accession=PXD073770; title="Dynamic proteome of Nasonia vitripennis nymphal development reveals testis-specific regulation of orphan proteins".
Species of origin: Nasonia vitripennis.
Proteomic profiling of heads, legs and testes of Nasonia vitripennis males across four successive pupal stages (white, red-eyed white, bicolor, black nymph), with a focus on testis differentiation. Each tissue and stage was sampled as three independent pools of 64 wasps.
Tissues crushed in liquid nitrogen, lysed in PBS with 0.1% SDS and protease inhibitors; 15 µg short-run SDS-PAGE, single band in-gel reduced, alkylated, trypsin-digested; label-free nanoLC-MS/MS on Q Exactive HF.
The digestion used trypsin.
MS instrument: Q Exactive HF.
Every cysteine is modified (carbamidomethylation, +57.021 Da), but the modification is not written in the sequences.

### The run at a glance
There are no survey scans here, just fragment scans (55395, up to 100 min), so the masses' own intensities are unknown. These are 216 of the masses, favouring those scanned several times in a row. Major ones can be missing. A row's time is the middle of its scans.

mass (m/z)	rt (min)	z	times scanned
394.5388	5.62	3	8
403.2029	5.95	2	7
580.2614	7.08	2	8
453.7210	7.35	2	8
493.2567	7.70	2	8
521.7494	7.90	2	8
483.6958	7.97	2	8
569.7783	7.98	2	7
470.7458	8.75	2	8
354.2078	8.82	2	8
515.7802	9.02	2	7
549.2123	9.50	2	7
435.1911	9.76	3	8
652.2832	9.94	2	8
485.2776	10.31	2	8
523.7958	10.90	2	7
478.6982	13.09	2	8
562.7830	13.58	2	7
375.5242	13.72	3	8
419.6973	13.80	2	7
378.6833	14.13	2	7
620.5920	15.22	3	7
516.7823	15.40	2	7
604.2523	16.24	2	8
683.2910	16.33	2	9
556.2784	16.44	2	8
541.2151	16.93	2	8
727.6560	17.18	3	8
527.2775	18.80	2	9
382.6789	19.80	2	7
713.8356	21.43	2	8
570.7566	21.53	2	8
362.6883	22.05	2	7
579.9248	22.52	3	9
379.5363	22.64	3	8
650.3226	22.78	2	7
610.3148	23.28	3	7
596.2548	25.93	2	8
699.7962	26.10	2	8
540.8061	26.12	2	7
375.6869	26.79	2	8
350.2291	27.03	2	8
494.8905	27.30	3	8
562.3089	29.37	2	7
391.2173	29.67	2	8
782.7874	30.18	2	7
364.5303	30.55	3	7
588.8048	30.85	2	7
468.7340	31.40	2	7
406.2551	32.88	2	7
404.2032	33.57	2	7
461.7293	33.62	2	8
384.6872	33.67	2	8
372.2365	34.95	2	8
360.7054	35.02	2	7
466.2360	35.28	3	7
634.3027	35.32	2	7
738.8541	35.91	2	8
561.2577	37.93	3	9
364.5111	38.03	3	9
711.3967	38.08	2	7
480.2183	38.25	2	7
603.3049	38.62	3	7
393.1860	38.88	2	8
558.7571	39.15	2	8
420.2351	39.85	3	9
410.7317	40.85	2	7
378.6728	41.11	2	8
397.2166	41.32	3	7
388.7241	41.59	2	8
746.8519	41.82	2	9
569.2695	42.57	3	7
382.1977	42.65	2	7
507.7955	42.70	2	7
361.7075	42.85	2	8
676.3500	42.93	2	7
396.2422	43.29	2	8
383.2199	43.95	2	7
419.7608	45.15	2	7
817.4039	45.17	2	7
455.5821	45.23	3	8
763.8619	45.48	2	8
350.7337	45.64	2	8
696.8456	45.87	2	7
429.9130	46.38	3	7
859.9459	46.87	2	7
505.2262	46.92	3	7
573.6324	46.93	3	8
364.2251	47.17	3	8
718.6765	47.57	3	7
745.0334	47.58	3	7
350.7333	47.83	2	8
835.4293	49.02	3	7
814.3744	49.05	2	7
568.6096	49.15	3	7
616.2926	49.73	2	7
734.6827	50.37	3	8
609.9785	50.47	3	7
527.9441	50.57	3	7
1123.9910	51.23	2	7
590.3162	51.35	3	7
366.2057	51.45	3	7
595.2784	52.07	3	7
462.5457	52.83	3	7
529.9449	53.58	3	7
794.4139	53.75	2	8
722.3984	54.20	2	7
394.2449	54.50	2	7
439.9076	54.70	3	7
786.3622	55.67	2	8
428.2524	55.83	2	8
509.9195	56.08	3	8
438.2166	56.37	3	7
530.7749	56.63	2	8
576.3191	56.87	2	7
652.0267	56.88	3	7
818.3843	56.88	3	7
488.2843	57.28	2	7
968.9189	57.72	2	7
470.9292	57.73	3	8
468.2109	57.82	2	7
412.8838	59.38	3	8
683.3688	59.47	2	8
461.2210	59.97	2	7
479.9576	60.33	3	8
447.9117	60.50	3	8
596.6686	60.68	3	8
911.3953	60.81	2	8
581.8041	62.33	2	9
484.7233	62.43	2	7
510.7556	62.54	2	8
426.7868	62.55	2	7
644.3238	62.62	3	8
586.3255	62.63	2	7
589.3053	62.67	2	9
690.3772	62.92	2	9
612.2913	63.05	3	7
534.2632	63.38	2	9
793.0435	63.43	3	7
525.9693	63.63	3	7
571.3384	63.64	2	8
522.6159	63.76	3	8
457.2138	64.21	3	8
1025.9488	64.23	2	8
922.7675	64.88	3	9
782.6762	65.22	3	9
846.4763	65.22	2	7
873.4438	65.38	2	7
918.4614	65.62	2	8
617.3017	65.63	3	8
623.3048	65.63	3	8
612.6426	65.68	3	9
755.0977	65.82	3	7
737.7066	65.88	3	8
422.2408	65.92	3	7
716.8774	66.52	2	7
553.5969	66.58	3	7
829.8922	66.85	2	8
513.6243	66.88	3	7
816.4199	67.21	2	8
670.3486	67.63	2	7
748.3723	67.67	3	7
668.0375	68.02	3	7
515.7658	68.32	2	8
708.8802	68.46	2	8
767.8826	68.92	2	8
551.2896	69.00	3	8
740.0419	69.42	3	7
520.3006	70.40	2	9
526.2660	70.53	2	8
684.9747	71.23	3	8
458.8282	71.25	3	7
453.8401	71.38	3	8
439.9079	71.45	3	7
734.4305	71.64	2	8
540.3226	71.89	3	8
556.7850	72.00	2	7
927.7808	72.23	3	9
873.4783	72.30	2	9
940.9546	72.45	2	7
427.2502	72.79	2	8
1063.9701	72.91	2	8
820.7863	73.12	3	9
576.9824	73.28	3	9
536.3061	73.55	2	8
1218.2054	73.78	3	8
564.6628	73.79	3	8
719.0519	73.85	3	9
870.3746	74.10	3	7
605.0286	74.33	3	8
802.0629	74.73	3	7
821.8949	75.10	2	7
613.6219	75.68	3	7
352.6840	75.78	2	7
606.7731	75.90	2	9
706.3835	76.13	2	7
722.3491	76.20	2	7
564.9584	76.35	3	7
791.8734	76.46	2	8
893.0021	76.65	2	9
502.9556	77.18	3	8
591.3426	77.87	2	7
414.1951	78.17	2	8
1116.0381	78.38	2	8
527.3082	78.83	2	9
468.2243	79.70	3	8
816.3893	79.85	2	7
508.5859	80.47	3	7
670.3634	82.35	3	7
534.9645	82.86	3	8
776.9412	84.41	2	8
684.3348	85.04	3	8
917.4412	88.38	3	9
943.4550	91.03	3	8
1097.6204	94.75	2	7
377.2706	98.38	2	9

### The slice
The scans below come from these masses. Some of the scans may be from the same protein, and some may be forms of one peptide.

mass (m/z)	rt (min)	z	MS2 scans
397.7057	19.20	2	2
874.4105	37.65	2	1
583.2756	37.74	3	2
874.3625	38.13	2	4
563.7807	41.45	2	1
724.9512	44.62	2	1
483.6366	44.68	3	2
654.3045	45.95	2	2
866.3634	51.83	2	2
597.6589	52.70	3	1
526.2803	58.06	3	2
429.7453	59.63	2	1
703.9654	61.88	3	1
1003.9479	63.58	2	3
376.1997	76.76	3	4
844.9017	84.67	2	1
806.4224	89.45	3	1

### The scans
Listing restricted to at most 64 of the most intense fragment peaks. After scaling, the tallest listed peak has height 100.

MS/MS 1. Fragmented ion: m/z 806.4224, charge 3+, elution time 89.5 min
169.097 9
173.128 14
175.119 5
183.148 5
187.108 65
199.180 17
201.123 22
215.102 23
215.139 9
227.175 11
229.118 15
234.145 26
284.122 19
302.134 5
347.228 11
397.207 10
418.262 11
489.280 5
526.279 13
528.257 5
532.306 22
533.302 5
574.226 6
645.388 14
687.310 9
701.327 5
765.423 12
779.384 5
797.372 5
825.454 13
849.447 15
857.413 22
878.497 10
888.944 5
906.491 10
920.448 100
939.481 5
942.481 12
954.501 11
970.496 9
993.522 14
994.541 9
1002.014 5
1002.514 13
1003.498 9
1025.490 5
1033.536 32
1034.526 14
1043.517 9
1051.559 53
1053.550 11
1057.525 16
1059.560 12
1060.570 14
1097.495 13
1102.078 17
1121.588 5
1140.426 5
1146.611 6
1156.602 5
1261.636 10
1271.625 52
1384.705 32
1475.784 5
Ranked matches: {"DVSIGVAHYTIDLIDCLNALSK": "90%"}
Source protein: protein-tyrosine-phosphatase (A0A7M7QZU1)
Identified fragments:
187.108: a2
199.180: int LI-CO
201.123: y4-NH3++
215.102: b2
215.139: int TI
227.175: int LI
229.118: int ID
234.145: y2
284.122: b3-H2O
302.134: b3
347.228: y3
397.207: b4-H2O
418.262: y4
532.306: y5
645.388: y6
920.448: y8
942.481: b9
993.522: y18-NH3++
1002.014: y18++
1025.490: b10-H2O
1033.536: y9
1043.517: b10
1102.078: y20++
1146.611: y10
1156.602: b11
1261.636: y11
1271.625: b12
1384.705: b13
1475.784: y13

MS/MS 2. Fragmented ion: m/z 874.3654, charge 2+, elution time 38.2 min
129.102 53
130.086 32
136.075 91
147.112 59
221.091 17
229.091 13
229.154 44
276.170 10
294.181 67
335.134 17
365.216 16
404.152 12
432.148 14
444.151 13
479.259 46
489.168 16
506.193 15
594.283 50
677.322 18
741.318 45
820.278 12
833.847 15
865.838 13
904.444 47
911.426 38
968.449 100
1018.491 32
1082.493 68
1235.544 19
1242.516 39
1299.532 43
Ranked matches: {"YGNNGCNGGLM(+15.99)DNAFK": "99%"}
Source protein: Cathepsin L (A0A7M7QEV7)
Identified fragments:
129.102: y1-H2O
130.086: y1-NH3
136.075: Y immonium
147.112: y1
221.091: b2
229.091: int NN
276.170: y2-H2O
294.181: y2
335.134: b3
365.216: y3
432.148: b4-NH3
479.259: y4
489.168: b5-NH3
506.193: b5
594.283: y5
677.322: y6-CH4SO
741.318: y6
820.278: b8-NH3
865.838: precursor-NH3++
904.444: y9-CH4SO
911.426: y8
968.449: y9
1018.491: y10-CH4SO
1082.493: y10
1235.544: y12-CH4SO
1242.516: y11
1299.532: y12

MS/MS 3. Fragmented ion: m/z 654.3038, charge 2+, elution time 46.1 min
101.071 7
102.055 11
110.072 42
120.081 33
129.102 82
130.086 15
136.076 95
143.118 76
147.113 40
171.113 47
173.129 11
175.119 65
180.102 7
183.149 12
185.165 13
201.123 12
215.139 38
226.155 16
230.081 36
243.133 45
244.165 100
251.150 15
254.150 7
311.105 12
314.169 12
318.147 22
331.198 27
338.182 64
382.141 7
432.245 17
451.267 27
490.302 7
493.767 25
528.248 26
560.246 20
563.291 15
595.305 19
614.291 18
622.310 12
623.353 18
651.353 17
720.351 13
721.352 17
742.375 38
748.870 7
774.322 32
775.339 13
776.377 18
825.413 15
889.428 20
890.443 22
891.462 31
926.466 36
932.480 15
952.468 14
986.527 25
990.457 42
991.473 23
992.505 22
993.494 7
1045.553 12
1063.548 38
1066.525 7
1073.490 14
Ranked matches: {"GLM(+15.99)TM(+15.99)FYTSPK": "99%"}
Source protein: CUB domain-containing protein (100123346, A0A7M7G9Y2)
Identified fragments:
120.081: F immonium
129.102: y1-H2O
130.086: y1-NH3
136.076: Y immonium
143.118: a2
147.113: y1
171.113: b2
226.155: y2-H2O
244.165: y2
254.150: b3-CH4SO
314.169: y3-NH3
318.147: b3
331.198: y3
432.245: y4
560.246: y9-H2O++
595.305: y5
742.375: y6
825.413: y7-CH4SO
926.466: y8-CH4SO
990.457: y8
1073.490: y9-CH4SO

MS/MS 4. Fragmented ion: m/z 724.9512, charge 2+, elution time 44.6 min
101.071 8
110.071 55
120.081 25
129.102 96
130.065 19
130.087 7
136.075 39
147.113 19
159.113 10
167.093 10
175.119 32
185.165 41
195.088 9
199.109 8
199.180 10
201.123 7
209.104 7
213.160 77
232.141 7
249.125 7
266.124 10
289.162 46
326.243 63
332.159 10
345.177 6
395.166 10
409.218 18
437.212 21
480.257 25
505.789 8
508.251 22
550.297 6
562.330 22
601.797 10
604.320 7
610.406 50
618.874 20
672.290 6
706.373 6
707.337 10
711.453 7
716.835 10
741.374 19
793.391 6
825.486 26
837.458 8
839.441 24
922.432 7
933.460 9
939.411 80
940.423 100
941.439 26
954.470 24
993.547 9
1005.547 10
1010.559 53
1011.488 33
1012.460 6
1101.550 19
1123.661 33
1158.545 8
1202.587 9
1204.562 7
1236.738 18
Ranked matches: {"LVIIANNTPPLRK": "99%"}
Source protein: Large ribosomal subunit protein eL30 (100119002, A0A7M7G547)
Identified fragments:
129.102: y1-H2O
130.087: y1-NH3
147.113: y1
185.165: a2
213.160: b2
326.243: b3
505.789: y9++
562.330: y10++
610.406: y5
618.874: y11++
711.453: y6
825.486: y7
993.547: y9-NH3
1010.559: y9
1123.661: y10
1236.738: y11

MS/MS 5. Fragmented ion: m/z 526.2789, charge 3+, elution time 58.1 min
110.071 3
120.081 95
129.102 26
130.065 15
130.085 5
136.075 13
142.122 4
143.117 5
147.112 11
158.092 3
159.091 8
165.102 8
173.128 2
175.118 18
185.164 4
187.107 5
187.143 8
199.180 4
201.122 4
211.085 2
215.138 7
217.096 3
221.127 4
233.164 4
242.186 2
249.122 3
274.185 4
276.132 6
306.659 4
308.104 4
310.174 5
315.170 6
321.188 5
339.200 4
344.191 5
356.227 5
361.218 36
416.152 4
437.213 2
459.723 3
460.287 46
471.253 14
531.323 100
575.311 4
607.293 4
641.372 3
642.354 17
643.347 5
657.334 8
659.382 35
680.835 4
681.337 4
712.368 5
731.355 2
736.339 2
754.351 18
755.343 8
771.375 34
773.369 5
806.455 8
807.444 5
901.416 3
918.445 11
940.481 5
Ranked matches: {"KLNDWNFQAVSVR": "99%"}
Source protein: CUB domain-containing protein (100123346, A0A7M7G9Y2)
Identified fragments:
120.081: F immonium
158.092: y1-NH3
159.091: W immonium
175.118: y1
187.107: int VS
242.186: b2
274.185: y2
276.132: int FQ
321.188: y6-H2O++
339.200: b3-NH3
344.191: y3-NH3
356.227: b3
361.218: y3
416.152: int NDW
459.723: b7++
460.287: y4
471.253: b4
531.323: y5
641.372: y6-H2O
642.354: y6-NH3
657.334: b5
659.382: y6
754.351: b6-NH3
771.375: b6
806.455: y7
901.416: b7-NH3
918.445: b7

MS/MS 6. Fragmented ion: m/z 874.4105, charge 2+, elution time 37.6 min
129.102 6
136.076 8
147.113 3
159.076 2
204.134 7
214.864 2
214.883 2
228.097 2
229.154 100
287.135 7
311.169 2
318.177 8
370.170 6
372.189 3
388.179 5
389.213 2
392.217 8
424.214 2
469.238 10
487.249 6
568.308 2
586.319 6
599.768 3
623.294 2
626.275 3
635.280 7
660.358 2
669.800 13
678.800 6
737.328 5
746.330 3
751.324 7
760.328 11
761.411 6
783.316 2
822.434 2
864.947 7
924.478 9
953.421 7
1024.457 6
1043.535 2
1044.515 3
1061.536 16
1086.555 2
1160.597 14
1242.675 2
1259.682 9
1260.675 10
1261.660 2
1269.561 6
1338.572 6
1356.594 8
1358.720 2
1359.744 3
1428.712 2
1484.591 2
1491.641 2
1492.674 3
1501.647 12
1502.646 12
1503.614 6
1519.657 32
Ranked matches: {"NKENHCGIASSASYPL": "98%"}
Source protein: Cathepsin L (A0A7M7QEV7)
Identified fragments:
136.076: Y immonium
159.076: int AS
229.154: y2
372.189: b3
392.217: y3
599.768: b11++
623.294: b5
626.275: b12-H2O++
635.280: b12++
669.800: b13-H2O++
678.800: b13++
751.324: b14-H2O++
760.328: b14++
783.316: b6
953.421: b8
1024.457: b9
1269.561: b12
1338.572: b13-H2O
1356.594: b13
1501.647: b14-H2O
1502.646: b14-NH3
1519.657: b14

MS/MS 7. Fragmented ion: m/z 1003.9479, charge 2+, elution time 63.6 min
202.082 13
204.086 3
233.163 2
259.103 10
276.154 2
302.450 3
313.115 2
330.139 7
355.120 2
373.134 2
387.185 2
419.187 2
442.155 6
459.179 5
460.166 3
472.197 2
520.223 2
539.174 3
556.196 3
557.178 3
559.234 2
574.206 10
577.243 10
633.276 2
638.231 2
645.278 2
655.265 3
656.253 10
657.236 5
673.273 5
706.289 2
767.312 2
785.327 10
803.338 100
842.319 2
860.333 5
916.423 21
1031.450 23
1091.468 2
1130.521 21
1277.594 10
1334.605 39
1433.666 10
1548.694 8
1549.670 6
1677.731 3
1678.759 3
Ranked matches: {"NSGAEDVGFVDIPEGDEEK": "99%"}
Source protein: Cathepsin L (A0A7M7QEV7)
Identified fragments:
202.082: b2
259.103: b3
276.154: y2
313.115: b4-NH3
330.139: b4
373.134: int GAED
387.185: y3-H2O
442.155: b5-NH3
459.179: b5
520.223: y4
556.196: b6-H2O
557.178: b6-NH3
559.234: y5-H2O
574.206: b6
577.243: y5
645.278: a7
655.265: b7-H2O
656.253: b7-NH3
657.236: int PEGDEE
673.273: b7
706.289: y6
785.327: y7-H2O
803.338: y7
860.333: b9-NH3
916.423: y8
1031.450: y9
1091.468: b11
1130.521: y10
1277.594: y11
1334.605: y12
1433.666: y13
1548.694: y14
1677.731: y15

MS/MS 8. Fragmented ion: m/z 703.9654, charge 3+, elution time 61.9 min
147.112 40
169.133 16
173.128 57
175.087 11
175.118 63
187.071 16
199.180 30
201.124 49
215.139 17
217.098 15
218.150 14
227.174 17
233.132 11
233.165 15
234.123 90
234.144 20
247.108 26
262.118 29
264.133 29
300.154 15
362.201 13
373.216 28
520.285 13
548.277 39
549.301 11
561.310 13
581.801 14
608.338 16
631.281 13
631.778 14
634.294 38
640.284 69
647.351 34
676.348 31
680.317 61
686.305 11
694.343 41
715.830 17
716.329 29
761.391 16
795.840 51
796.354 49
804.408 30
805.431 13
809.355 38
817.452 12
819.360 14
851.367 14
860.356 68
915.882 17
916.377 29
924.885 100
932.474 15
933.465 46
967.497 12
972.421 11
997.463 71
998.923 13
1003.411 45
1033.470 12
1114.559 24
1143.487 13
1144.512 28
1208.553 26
Ranked matches: {"NFEECYYEALDDETRR": "99%"}
Source protein: Transketolase-like pyrimidine-binding domain-containing protein (A0A7M7G8R4)
Identified fragments:
175.118: y1
234.123: a2
262.118: b2
300.154: int ALD
561.310: y4
634.294: y10++
715.830: y11++
795.840: y12++
851.367: y13-H2O++
860.356: y13++
915.882: y14-H2O++
916.377: y14-NH3++
924.885: y14++
Another precursor seems to contribute: KLFSNDVYGNYECFPTR (3+), giving y3 373.216, y4 520.285, y5 680.317, y6 809.355, y7 972.421, y9 1143.487

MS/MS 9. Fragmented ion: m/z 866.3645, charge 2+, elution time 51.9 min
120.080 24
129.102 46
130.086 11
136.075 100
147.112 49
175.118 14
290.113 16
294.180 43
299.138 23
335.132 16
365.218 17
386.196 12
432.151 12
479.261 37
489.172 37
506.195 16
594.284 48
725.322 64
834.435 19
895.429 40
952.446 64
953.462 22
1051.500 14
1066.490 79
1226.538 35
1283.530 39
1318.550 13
Relative to scan 2, this peptide measures about 16.00 Da lighter. Shared peaks include that scan's b3, b5, y1, y2, y3, y4 and y5. Shifted by that mass: scan 2's y6 to 725.322, y8 to 895.429, y9 to 952.446, y10 to 1066.490, y12 to 1283.530.
Ranked matches: {"YGNNGCNGGLMDNAFK": "99%"}
Source protein: Cathepsin L (A0A7M7QEV7)
Identified fragments:
120.080: F immonium
129.102: y1-H2O
130.086: y1-NH3
136.075: Y immonium
147.112: y1
294.180: y2
335.132: b3
365.218: y3
432.151: b4-NH3
479.261: y4
489.172: b5-NH3
506.195: b5
594.284: y5
725.322: y6
895.429: y8
952.446: y9
1066.490: y10
1283.530: y12

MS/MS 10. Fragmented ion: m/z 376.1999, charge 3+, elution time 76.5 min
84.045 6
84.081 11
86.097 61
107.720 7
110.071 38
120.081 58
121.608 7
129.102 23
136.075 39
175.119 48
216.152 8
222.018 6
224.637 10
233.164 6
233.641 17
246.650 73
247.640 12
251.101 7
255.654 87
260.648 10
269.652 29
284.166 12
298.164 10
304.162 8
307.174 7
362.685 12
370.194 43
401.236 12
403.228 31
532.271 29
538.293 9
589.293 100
Ranked matches: unidentified

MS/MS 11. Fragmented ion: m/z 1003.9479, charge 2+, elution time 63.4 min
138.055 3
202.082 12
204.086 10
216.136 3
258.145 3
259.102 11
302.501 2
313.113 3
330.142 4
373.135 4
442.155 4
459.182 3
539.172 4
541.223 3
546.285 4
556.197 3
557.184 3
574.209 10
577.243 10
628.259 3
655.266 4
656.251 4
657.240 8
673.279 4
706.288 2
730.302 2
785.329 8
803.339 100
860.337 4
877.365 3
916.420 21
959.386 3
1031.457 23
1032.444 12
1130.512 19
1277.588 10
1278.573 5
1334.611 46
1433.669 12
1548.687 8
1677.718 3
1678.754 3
Same precursor as scan 7 and at about the same time. Shared peaks include that scan's y8, y9, y10, y11, y12, y13, y14 and y15.
Ranked matches: {"NSGAEDVGFVDIPEGDEEK": "99%"}
Source protein: Cathepsin L (A0A7M7QEV7)
Identified fragments:
202.082: b2
258.145: y2-H2O
259.102: b3
313.113: b4-NH3
330.142: b4
373.135: int GAED
442.155: b5-NH3
459.182: b5
556.197: b6-H2O
557.184: b6-NH3
574.209: b6
577.243: y5
655.266: b7-H2O
656.251: b7-NH3
673.279: b7
706.288: y6
730.302: b8
785.329: y7-H2O
803.339: y7
860.337: b9-NH3
877.365: b9
916.420: y8
1031.457: y9
1130.512: y10
1277.588: y11
1334.611: y12
1433.669: y13
1548.687: y14
1677.718: y15

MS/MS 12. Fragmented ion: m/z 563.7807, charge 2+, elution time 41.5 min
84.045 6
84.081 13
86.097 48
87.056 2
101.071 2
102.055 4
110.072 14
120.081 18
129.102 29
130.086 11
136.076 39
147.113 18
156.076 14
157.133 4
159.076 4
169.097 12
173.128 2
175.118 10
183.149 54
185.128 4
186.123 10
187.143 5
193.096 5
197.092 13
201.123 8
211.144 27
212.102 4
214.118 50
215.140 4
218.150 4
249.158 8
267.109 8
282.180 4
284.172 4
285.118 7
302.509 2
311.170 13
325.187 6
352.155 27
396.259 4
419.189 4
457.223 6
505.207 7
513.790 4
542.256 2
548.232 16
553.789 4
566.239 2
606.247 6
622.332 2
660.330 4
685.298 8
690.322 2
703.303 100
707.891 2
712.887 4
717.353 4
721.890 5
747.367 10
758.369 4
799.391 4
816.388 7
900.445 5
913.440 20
Ranked matches: {"VNPLPTGYEH": "99%"}
Source protein: Cytochrome c oxidase subunit (100114074, A0A7M6UDF8)
Identified fragments:
84.045: E-H2O immonium
86.097: L/I immonium
87.056: N immonium
102.055: E immonium
110.072: H immonium
136.076: Y immonium
156.076: y1
159.076: int TG
183.149: int PL-CO
186.123: a2
197.092: b2-NH3
211.144: int PL
212.102: int NP
214.118: b2
267.109: y2-H2O
285.118: y2
311.170: b3
325.187: int NPL
352.155: y6++
419.189: int PTGY
457.223: y8++
505.207: y4
548.232: int PTGYE
606.247: y5
685.298: y6-H2O
703.303: y6
816.388: y7
913.440: y8
Another precursor seems to contribute: YIEHFVTGSLEEHK (3+), giving y1 147.113, y2 284.172, y4 542.256, b5 690.322, y7 799.391, y8 900.445

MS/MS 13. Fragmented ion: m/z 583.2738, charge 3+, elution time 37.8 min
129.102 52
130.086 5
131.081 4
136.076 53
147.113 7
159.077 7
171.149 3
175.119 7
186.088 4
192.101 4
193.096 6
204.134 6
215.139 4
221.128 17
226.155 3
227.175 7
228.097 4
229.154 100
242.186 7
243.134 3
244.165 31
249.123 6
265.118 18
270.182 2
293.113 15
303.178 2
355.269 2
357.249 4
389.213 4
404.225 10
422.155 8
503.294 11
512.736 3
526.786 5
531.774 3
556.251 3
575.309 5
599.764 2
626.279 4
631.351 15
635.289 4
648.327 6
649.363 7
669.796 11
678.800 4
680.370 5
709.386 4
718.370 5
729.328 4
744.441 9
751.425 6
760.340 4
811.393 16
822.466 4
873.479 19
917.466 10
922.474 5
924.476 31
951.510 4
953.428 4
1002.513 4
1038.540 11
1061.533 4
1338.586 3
The same neutral mass as scan 6, at another charge and at about the same time. Recurring here: that scan's b8, b11++, b12++, b13++, b14++ and y2.
Ranked matches: {"NKENHCGIASSASYPL": "80%"}
Source protein: Cathepsin L (A0A7M7QEV7), if the peptide is right
Identified fragments:
136.076: Y immonium
229.154: y2
512.736: b9++
556.251: b10++
599.764: b11++
626.279: b12-H2O++
635.289: b12++
669.796: b13-H2O++
678.800: b13++
760.340: b14++
953.428: b8
1338.586: b13-H2O

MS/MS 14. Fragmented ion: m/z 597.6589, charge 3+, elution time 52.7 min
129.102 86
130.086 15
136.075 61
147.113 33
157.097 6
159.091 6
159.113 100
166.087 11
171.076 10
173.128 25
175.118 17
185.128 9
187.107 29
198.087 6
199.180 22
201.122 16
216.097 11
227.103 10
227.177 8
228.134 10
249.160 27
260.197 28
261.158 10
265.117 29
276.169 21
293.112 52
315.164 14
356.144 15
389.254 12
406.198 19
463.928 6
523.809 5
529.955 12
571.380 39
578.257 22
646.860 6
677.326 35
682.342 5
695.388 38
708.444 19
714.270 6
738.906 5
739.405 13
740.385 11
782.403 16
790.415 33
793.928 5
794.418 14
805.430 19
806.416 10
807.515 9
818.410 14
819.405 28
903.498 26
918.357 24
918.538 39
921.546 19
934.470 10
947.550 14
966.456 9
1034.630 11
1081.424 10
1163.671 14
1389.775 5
Ranked matches: {"SVQSPEELNVHPTLLK": "99%"}
Source protein: Transketolase-like pyrimidine-binding domain-containing protein (A0A7M7G8R4)
Identified fragments:
129.102: y1-H2O
130.086: y1-NH3
147.113: y1
159.113: a2
187.107: b2
260.197: y2
315.164: b3
356.144: int PEE
571.380: y5
646.860: y11++
682.342: int PEELNV
695.388: y12++
708.444: y6
738.906: y13++
793.928: y14-H2O++
794.418: y14-NH3++
807.515: y7
921.546: y8
966.456: b9-H2O
1034.630: y9
1163.671: y10
1389.775: y12
Another precursor seems to contribute: YEIIVGDCVK (2+), giving b2 293.112, b3 406.198, y5 578.257, y6 677.326, y7 790.415, y8 903.498

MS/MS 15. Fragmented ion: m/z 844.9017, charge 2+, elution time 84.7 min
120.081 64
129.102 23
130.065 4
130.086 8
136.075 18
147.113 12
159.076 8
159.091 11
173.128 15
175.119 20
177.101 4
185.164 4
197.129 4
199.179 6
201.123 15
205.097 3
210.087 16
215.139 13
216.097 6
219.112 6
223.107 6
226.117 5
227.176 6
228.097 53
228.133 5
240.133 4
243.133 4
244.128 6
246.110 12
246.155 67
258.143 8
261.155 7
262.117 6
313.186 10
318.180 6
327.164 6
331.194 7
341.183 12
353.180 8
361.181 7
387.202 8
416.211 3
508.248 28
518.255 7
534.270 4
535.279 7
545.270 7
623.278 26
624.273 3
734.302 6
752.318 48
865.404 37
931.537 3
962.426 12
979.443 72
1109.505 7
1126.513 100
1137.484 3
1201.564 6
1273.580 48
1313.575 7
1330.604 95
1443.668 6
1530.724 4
Ranked matches: {"ASSLGFFNLEDFDAR": "99%"}
Source protein: protein-tyrosine-phosphatase (A0A7M7QZU1)
Identified fragments:
120.081: F immonium
159.076: b2
173.128: int SL-CO
175.119: y1
177.101: int GF-CO
201.123: int SL
205.097: int GF
215.139: int LE-CO
228.097: b3-H2O
228.133: int NL
240.133: int SLG-H2O
243.133: int LE
246.110: b3
246.155: y2
258.143: int SLG
262.117: int FN
318.180: int LGF
341.183: b4-H2O
361.181: y3
416.211: b5
508.248: y4
545.270: b6-H2O
623.278: y5
734.302: y6-H2O
752.318: y6
865.404: y7
962.426: y8-NH3
979.443: y8
1126.513: y9
1273.580: y10
1313.575: y11-NH3
1330.604: y11
1530.724: y13

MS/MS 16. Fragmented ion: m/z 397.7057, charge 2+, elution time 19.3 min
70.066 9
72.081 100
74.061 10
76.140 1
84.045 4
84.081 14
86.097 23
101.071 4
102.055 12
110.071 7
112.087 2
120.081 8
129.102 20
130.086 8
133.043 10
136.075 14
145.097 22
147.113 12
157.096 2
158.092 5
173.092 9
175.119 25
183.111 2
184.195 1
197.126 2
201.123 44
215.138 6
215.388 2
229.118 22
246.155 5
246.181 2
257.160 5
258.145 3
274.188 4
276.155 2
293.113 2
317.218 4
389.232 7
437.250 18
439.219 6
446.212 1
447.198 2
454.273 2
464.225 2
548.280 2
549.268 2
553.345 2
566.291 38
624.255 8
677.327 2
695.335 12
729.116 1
Ranked matches: unidentified

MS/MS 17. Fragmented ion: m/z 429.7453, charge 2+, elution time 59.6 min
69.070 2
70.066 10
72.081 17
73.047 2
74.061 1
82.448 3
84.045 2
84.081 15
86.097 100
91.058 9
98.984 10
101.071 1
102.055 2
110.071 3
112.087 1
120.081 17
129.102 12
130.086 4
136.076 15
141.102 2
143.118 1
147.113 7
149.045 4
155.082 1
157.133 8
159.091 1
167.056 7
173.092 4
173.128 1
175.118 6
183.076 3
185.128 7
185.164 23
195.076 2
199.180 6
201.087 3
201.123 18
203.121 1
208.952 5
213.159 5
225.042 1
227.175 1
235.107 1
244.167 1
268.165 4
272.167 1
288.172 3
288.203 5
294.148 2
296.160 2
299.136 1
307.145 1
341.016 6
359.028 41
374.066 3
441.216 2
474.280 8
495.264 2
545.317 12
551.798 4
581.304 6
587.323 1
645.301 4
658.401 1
Ranked matches: {"EAIAWLR": "90%", "EAIAWIR": "10%"}
The I/L forms fit the peaks equally well.
Source protein: protein-tyrosine-phosphatase (A0A7M7QZU1)
Identified fragments, taking the likeliest candidate:
84.045: E-H2O immonium
86.097: L/I immonium
102.055: a1
112.087: R-NH3 immonium
159.091: W immonium
173.092: a2
175.118: y1
183.076: b2-H2O
201.087: b2
288.203: y2
296.160: b3-H2O
474.280: y3
545.317: y4
658.401: y5

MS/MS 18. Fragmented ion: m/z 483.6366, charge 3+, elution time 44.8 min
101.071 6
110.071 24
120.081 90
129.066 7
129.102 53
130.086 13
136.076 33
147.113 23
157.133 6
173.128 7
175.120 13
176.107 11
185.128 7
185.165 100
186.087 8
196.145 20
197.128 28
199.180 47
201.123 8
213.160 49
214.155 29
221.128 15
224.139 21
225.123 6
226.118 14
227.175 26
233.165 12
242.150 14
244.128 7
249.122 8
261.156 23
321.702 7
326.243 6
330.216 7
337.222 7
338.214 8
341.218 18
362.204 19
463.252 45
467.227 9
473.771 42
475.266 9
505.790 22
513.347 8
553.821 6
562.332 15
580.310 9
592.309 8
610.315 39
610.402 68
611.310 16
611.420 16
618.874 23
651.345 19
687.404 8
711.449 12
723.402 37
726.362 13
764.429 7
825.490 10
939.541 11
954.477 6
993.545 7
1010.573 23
The same neutral mass as scan 4, in a different charge state and at about the same time. Shared peaks include scan 4's y1, y5, y6, y7, y9, y9++, y10++ and y11++.
Ranked matches: {"LVIIANNTPPLRK": "99%"}
Source protein: Large ribosomal subunit protein eL30 (100119002, A0A7M7G547)
Identified fragments:
129.102: y1-H2O
130.086: y1-NH3
147.113: y1
185.165: a2
213.160: b2
326.243: b3
505.790: y9++
513.347: y4
553.821: y10-NH3++
562.332: y10++
610.402: y5
618.874: y11++
711.449: y6
825.490: y7
939.541: y8
993.545: y9-NH3
1010.573: y9
Another precursor seems to contribute: QLLFTTNK (2+), giving b2 242.150, y2 261.156, y3 362.204, y4 463.252, y5 610.315, y6 723.402

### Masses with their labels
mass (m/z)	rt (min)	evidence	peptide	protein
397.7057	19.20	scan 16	no label	-
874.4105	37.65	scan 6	NKENHCGIASSASYPL	Cathepsin L (A0A7M7QEV7)
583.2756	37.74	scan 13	NKENHCGIASSASYPL (uncertain)	Cathepsin L (A0A7M7QEV7), if the peptide is right
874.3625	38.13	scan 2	YGNNGCNGGLM(+15.99)DNAFK	Cathepsin L (A0A7M7QEV7)
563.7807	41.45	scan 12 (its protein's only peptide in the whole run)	VNPLPTGYEH	Cytochrome c oxidase subunit (A0A7M6UDF8) (rests on one peptide)
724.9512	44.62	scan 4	LVIIANNTPPLRK	Large ribosomal subunit protein eL30 (A0A7M7G547)
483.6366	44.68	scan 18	LVIIANNTPPLRK	Large ribosomal subunit protein eL30 (A0A7M7G547)
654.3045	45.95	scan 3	GLM(+15.99)TM(+15.99)FYTSPK	CUB domain-containing protein (A0A7M7G9Y2)
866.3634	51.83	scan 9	YGNNGCNGGLMDNAFK	Cathepsin L (A0A7M7QEV7)
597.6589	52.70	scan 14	SVQSPEELNVHPTLLK	Transketolase-like pyrimidine-binding domain-containing protein (A0A7M7G8R4)
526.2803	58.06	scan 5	KLNDWNFQAVSVR	CUB domain-containing protein (A0A7M7G9Y2)
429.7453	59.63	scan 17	EAIAWLR	protein-tyrosine-phosphatase (A0A7M7QZU1)
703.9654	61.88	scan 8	NFEECYYEALDDETRR	Transketolase-like pyrimidine-binding domain-containing protein (A0A7M7G8R4)
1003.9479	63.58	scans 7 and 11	NSGAEDVGFVDIPEGDEEK	Cathepsin L (A0A7M7QEV7)
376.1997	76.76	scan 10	no label	-
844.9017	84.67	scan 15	ASSLGFFNLEDFDAR	protein-tyrosine-phosphatase (A0A7M7QZU1)
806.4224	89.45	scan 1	DVSIGVAHYTIDLIDCLNALSK	protein-tyrosine-phosphatase (A0A7M7QZU1)

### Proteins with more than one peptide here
- Scans 1, 15 and 17: 3 peptides of protein-tyrosine-phosphatase (A0A7M7QZU1). These scans cover residues 171-207 and 339-345 of its 501 residues.
- Scans 2, 6, 7, 9 and 11: 3 peptides of Cathepsin L (A0A7M7QEV7). These scans cover residues 181-196, 225-243 and 323-338 of its 339 residues. Scan 13 may belong here too.
- Scans 3 and 5: 2 peptides of CUB domain-containing protein (100123346, A0A7M7G9Y2). These scans cover residues 22-34 and 130-140 of its 194 residues.
- Scans 8 and 14: 2 peptides of Transketolase-like pyrimidine-binding domain-containing protein (A0A7M7G8R4). These scans cover residues 163-178 and 549-564 of its 930 residues.